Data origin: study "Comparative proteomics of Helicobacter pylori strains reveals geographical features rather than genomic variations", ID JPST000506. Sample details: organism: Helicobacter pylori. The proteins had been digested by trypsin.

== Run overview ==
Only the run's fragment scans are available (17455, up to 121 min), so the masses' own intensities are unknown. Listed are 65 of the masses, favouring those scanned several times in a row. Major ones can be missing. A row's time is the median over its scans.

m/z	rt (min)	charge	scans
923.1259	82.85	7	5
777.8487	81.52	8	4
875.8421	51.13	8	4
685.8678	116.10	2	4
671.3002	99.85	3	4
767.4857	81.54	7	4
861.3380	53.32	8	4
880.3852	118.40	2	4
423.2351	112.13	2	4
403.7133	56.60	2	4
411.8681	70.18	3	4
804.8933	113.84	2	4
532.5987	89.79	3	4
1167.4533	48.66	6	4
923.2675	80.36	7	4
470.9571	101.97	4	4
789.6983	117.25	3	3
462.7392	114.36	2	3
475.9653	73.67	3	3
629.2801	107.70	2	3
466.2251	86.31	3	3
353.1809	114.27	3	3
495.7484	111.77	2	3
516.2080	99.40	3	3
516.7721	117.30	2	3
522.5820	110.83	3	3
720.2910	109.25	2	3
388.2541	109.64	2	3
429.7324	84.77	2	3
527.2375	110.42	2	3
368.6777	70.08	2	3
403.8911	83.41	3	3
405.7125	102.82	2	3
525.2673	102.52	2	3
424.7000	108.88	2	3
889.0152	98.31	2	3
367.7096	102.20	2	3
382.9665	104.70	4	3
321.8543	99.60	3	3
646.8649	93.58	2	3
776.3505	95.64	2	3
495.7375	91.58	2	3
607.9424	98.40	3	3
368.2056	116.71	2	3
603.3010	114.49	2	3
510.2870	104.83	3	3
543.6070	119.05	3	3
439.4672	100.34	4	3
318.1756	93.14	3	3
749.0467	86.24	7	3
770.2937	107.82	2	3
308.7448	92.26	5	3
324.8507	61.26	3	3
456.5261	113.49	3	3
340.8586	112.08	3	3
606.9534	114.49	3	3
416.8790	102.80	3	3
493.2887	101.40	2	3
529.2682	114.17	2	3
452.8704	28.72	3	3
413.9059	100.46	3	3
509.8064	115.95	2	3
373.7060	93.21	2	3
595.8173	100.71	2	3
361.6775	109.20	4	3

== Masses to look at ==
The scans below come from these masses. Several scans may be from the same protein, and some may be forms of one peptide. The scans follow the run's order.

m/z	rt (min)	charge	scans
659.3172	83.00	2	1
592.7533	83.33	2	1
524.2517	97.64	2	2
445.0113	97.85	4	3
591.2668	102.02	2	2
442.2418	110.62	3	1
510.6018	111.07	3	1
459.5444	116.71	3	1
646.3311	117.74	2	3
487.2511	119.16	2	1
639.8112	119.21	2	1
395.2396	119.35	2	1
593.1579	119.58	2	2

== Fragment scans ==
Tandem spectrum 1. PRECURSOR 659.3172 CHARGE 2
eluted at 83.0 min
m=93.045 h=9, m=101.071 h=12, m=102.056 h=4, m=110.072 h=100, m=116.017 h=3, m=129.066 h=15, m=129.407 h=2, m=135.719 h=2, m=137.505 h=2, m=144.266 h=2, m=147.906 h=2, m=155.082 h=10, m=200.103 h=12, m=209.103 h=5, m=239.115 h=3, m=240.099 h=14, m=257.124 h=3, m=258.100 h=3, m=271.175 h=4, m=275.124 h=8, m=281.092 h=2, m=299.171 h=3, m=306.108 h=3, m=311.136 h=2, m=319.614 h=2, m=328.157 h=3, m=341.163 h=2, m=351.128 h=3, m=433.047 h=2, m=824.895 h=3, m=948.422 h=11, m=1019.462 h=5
Annotated peaks: a2 at 101.071 | immonium E at 102.056 | b2 at 129.066 | b3 at 200.103 | internal-AGGA at 257.124 | a4 at 271.175 | b4 at 299.171 | y10 at 948.422 | y11 at 1019.462
Best hit: GAAVAGGAAAESEEK (75%)
Source protein: Large ribosomal subunit protein bL12 (rplL, P55834), if the peptide is right

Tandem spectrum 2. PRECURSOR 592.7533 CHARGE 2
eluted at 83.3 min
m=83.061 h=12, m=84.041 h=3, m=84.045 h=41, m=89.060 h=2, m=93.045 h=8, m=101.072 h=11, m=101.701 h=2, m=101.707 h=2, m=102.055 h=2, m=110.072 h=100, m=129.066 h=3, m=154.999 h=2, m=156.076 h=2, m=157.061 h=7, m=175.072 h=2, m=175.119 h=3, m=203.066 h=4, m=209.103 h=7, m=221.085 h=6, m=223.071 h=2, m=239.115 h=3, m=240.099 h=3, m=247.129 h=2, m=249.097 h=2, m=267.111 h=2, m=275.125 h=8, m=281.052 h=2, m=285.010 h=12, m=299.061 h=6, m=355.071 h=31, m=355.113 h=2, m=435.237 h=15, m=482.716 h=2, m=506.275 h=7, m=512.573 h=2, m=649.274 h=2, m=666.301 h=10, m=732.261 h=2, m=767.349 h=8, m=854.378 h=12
Annotated peaks: immonium Q-NH3 at 84.045 | immonium Q at 101.072 | a2 at 175.072 | y1 at 175.119 | b2 at 203.066 | y3 at 435.237 | y8-H2O 2+ at 482.716 | y4 at 506.275 | y5-NH3 at 649.274 | y5 at 666.301 | b7-H2O at 732.261 | y6 at 767.349 | y7 at 854.378
Best hit: SDQSTC[Carbamidomethyl]APYR (99%)
Source protein: a variant or close relative of Nickel-dependent hydrogenase large subunit (HG562_03740, A0AAE7P6V7)

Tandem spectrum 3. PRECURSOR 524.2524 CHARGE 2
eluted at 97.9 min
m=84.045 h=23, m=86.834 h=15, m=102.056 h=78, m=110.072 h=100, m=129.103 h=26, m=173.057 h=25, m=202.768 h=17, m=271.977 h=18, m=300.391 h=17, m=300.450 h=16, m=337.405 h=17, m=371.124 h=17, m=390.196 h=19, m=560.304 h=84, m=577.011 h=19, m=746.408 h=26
Annotated peaks: immonium E-H2O at 84.045 | immonium E at 102.056 | y1-H2O at 129.103 | b2 at 173.057 | b4-H2O at 371.124 | y3 at 390.196 | y5 at 560.304 | y7 at 746.408
Best hit: DGESVGIENK (50%) / DGESVGLENK (40%)
I/L variants: identical fragment masses.
Source protein: Nickel-dependent hydrogenase large subunit (HG562_03740, A0AAE7P6V7)

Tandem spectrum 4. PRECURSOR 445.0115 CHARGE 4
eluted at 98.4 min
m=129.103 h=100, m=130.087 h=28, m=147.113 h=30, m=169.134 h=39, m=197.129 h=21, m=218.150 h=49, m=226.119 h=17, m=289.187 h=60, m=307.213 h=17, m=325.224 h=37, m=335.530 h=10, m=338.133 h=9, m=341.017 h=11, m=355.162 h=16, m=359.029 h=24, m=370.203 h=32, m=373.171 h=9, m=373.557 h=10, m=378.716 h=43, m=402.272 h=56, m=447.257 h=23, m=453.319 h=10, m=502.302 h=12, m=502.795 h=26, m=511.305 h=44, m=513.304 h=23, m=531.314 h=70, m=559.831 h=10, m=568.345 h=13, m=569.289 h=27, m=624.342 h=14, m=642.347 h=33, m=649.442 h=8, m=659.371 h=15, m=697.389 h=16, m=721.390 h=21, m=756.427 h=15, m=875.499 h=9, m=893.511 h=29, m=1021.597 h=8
Annotated peaks: y1-H2O at 129.103 | y1-NH3 at 130.087 | y1 at 147.113 | internal-PV-CO at 169.134 | internal-PV at 197.129 | y2 at 218.150 | internal-PQ at 226.119 | y3 at 289.187 | b3-H2O at 307.213 | b3 at 325.224 | internal-PQE at 355.162 | y7-NH3 2+ at 370.203 | internal-KED at 373.171 | b10 3+ at 373.557 | y7 2+ at 378.716 | y4 at 402.272 | b4 at 453.319 | b9-H2O 2+ at 502.302 | b9-NH3 2+ at 502.795 | b9 2+ at 511.305 | y5-H2O at 513.304 | y5 at 531.314 | b10 2+ at 559.831 | internal-PVKED at 569.289 | y6-NH3 at 642.347 | b6 at 649.442 | y6 at 659.371 | y7 at 756.427 | b9 at 1021.597
Best hit: KPVKPVKEDPQELAAK (99%)
Source protein: Carboxyl-terminal protease (A0A6F8E842)

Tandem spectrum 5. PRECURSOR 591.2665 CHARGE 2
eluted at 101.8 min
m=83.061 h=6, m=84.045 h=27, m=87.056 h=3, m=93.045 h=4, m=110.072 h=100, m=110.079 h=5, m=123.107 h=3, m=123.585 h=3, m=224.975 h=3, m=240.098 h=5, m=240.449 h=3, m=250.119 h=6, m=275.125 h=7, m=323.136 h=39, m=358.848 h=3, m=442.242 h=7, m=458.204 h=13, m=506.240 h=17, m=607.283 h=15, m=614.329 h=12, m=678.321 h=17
Annotated peaks: immonium E-H2O at 84.045 | immonium N at 87.056 | b3-H2O at 323.136 | y4-CH4SO at 442.242 | y4 at 506.240 | y5 at 607.283 | y6-CH4SO at 614.329 | y6 at 678.321
Best hit: EPNYATPM[Oxidation]SR (90%)
Source protein: cytochrome-c oxidase (ccoN, A0AAC8MZB3)

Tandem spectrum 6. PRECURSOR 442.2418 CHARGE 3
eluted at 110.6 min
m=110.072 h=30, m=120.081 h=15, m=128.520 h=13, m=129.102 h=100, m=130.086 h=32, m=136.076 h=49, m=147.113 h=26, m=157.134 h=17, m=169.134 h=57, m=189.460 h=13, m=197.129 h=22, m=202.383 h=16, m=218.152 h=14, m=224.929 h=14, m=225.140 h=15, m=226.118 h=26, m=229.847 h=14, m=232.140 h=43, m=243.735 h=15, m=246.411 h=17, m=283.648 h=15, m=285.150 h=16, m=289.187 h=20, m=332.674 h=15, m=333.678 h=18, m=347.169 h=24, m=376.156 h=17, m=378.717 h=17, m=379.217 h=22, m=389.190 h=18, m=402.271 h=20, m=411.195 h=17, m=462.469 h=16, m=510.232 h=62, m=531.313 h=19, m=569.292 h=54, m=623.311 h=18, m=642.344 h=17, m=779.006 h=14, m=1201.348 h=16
Relative to scan 4, the neutral mass is about 452.31 Da lighter. Recurring here: scan 4's y1, y2, y3, y4, y5 and y7 2+. Shifted by that mass, divided by the ion's charge: that scan's b6 to 197.129 (b2 here), b9 to 569.292 (b5 here), b9 2+ to 285.150 (b5 2+ here), b10 2+ to 333.678 (b6 2+ here).
Annotated peaks: y1-H2O at 129.102 | y1-NH3 at 130.086 | y1 at 147.113 | a2 at 169.134 | b2 at 197.129 | y2 at 218.152 | b5 2+ at 285.150 | y3 at 289.187 | b6 2+ at 333.678 | y7 2+ at 378.717 | b7-NH3 2+ at 389.190 | y4 at 402.271 | y5 at 531.313 | b5 at 569.292 | y6-NH3 at 642.344
Best hit: PVKEDPQELAAK (99%)
Source protein: Carboxyl-terminal protease (A0A6F8E842)

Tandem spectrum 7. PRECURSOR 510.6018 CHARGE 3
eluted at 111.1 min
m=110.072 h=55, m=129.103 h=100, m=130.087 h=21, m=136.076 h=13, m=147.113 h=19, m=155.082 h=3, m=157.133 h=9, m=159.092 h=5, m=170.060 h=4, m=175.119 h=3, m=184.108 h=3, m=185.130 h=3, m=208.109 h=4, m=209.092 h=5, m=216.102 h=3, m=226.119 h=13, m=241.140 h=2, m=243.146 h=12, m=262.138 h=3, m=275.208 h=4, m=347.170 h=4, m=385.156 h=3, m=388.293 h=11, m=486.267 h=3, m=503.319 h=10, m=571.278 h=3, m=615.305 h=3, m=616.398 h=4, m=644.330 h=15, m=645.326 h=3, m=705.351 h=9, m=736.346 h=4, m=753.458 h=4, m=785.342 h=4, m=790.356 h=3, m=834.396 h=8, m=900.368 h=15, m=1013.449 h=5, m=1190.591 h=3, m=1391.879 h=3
Annotated peaks: immonium H at 110.072 | y1-H2O at 129.103 | y1-NH3 at 130.087 | immonium Y at 136.076 | y1 at 147.113 | internal-PG at 155.082 | b2-NH3 at 226.119 | b2 at 243.146 | y2 at 275.208 | y3 at 388.293 | y4 at 503.319 | y5 at 616.398 | y11 2+ at 644.330 | y6 at 753.458 | y10 at 1190.591
Best hit: KNPGGYC[Carbamidomethyl]HIDLKK (99%)
Source protein: a variant or close relative of Peptide methionine sulfoxide reductase MsrA/MsrB (msrAB, O25011)

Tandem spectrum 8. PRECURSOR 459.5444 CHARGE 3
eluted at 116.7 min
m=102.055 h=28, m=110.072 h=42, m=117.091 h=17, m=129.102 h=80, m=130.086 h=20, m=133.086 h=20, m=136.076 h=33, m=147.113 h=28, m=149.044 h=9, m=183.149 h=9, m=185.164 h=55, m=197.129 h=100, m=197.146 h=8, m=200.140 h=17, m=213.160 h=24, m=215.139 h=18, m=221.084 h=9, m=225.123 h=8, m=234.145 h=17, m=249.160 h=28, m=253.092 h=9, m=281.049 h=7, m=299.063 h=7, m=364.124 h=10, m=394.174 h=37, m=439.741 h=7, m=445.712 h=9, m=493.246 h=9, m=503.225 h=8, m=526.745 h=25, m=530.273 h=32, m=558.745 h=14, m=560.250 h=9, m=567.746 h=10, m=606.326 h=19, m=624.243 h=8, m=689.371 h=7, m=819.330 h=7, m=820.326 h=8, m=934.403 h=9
Annotated peaks: a1 at 102.055 | immonium H at 110.072 | y1-H2O at 129.102 | y1-NH3 at 130.086 | y1 at 147.113 | a2 at 215.139 | b2-H2O at 225.123 | y2 at 234.145 | y3 at 394.174 | y7 2+ at 445.712 | y4 at 493.246 | y8 2+ at 503.225 | y9-H2O 2+ at 558.745 | y9 2+ at 567.746 | y5 at 606.326
Best hit: ELEDHM[Oxidation]IVC[Carbamidomethyl]SK (99%)
Source protein: Prokaryotic metallothionein family protein (F7218_01405, A0A7K1NYS0)

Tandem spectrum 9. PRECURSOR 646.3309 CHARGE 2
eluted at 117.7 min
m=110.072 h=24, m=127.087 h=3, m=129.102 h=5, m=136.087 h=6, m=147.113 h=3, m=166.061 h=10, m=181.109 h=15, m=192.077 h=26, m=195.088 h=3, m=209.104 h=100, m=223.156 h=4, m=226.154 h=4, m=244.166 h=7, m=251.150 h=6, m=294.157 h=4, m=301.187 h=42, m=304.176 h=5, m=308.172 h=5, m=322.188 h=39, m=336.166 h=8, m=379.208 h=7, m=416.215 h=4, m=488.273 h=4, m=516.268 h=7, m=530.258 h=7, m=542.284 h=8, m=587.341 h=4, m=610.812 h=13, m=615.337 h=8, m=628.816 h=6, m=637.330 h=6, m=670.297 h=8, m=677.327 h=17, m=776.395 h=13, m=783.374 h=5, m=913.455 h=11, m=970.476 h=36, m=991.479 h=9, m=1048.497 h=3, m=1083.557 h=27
Annotated peaks: immonium H at 110.072 | y1-H2O at 129.102 | y1 at 147.113 | a2 at 181.109 | internal-GH at 195.088 | b2 at 209.104 | internal-HL-CO at 223.156 | y2-H2O at 226.154 | y2 at 244.166 | internal-HL at 251.150 | internal-GHV at 294.157 | y3 at 301.187 | b3-H2O at 304.176 | b6 2+ at 308.172 | b3 at 322.188 | b4 at 379.208 | y4 at 416.215 | a5 at 488.273 | b5 at 516.268 | y5 at 530.258 | y10 2+ at 542.284 | a6 at 587.341 | y11 2+ at 610.812 | b6 at 615.337 | parent-H2O 2+ at 637.330 | y6 at 677.327 | y7 at 776.395 | y8 at 913.455 | y9 at 970.476 | b9 at 991.479 | b10 at 1048.497 | y10 at 1083.557
Best hit: AHLGHVFNDGPK (99%)
Source protein: Peptide methionine sulfoxide reductase MsrA/MsrB (msrAB, O25011)

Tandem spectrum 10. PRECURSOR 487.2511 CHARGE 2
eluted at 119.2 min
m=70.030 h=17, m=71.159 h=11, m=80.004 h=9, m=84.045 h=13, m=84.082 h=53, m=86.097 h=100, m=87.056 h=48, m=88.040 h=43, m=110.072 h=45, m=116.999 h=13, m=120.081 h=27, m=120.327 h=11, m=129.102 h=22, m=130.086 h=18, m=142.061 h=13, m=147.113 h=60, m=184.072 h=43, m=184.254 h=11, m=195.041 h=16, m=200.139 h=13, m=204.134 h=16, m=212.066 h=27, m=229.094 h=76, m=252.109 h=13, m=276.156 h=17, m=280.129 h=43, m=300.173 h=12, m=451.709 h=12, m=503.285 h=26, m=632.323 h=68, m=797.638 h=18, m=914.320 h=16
Annotated peaks: immonium E-H2O at 84.045 | immonium K-NH3 at 84.082 | immonium L/I at 86.097 | a1 at 87.056 | y1-H2O at 129.102 | y1-NH3 at 130.086 | y1 at 147.113 | b2-NH3 at 212.066 | b2 at 229.094 | y2 at 276.156 | y4 at 503.285 | y5 at 632.323
Best hit: NNIENLEK (98%)
Source protein: Cell division protein FtsA (ftsA, O25629)

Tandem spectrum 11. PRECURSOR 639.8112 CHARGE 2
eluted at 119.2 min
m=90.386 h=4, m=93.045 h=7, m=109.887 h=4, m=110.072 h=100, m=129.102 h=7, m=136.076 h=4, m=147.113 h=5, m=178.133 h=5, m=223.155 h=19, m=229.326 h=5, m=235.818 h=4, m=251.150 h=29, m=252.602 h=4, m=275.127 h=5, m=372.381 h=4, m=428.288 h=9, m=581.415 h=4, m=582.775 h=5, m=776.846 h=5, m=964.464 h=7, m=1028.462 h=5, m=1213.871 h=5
Annotated peaks: immonium H at 110.072 | y1-H2O at 129.102 | immonium Y at 136.076 | y1 at 147.113 | a2 at 223.155 | b2 at 251.150 | y8 at 1028.462
Best hit: HLSQM[Oxidation]YENLK (60%)
Source protein: DUF342 domain-containing protein (HPATCC43504_01073, A0AAD1DD25), if the peptide is right

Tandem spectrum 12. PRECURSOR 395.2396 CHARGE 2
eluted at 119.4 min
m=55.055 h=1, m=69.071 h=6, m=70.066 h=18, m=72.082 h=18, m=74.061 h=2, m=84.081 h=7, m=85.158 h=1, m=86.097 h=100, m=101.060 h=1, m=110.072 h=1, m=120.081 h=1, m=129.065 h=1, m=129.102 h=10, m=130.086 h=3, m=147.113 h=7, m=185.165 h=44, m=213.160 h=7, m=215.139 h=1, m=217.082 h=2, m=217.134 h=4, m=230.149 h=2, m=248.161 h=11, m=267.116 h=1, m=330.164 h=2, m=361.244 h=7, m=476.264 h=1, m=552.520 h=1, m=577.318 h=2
Annotated peaks: immonium V at 72.082 | immonium T at 74.061 | immonium K-NH3 at 84.081 | immonium L/I at 86.097 | y1-H2O at 129.102 | y1-NH3 at 130.086 | y1 at 147.113 | a2 at 185.165 | b2 at 213.160 | internal-LT at 215.139 | internal-TD at 217.082 | y2-H2O at 230.149 | y2 at 248.161 | internal-TDL at 330.164 | y3 at 361.244 | y5 at 577.318
Best hit: LVTDLTK (80%)
Source protein: Albumin (ALB, P02769, Bos taurus), a common contaminant, if the peptide is right

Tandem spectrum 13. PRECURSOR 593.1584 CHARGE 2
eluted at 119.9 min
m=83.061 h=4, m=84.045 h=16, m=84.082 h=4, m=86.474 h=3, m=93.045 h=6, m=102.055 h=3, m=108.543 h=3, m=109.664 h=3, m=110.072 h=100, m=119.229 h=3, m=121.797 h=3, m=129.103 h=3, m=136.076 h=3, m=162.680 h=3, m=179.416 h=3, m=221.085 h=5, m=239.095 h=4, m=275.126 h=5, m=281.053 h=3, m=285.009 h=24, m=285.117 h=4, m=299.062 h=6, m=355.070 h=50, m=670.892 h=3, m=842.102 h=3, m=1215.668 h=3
Annotated peaks: none
Best hit: not identified

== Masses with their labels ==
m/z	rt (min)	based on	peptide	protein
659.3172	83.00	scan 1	GAAVAGGAAAESEEK (uncertain)	rplL, if the peptide is right
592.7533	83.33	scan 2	SDQSTC[Carbamidomethyl]APYR	a variant or close relative of Nickel-dependent hydrogenase large subunit (A0AAE7P6V7)
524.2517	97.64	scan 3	DGESVGIENK (I or L uncertain)	Nickel-dependent hydrogenase large subunit (A0AAE7P6V7)
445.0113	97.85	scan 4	KPVKPVKEDPQELAAK	Carboxyl-terminal protease (A0A6F8E842)
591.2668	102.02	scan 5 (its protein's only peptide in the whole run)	EPNYATPM[Oxidation]SR	ccoN (rests on one peptide)
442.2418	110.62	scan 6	PVKEDPQELAAK	Carboxyl-terminal protease (A0A6F8E842)
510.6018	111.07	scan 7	KNPGGYC[Carbamidomethyl]HIDLKK	a variant or close relative of msrAB
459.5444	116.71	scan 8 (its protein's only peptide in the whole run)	ELEDHM[Oxidation]IVC[Carbamidomethyl]SK	Prokaryotic metallothionein family protein (A0A7K1NYS0) (rests on one peptide)
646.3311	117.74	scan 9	AHLGHVFNDGPK	msrAB
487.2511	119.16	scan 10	NNIENLEK	ftsA
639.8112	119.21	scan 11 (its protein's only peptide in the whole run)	HLSQM[Oxidation]YENLK (uncertain)	DUF342 domain-containing protein (A0AAD1DD25), if the peptide is right (rests on one peptide)
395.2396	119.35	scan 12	LVTDLTK (uncertain)	ALB of Bos taurus, a contaminant, if the peptide is right
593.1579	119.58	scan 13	unknown	-

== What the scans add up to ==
- Scans 2 and 3: 2 peptides of Nickel-dependent hydrogenase large subunit (HG562_03740, A0AAE7P6V7) or of its close relatives.
- Scans 4 and 6: 2 peptides of Carboxyl-terminal protease (A0A6F8E842). These scans cover residues 27-42 of its 454 residues.
- Scans 7 and 9: 2 peptides of Peptide methionine sulfoxide reductase MsrA/MsrB (msrAB, O25011) or of its close relatives.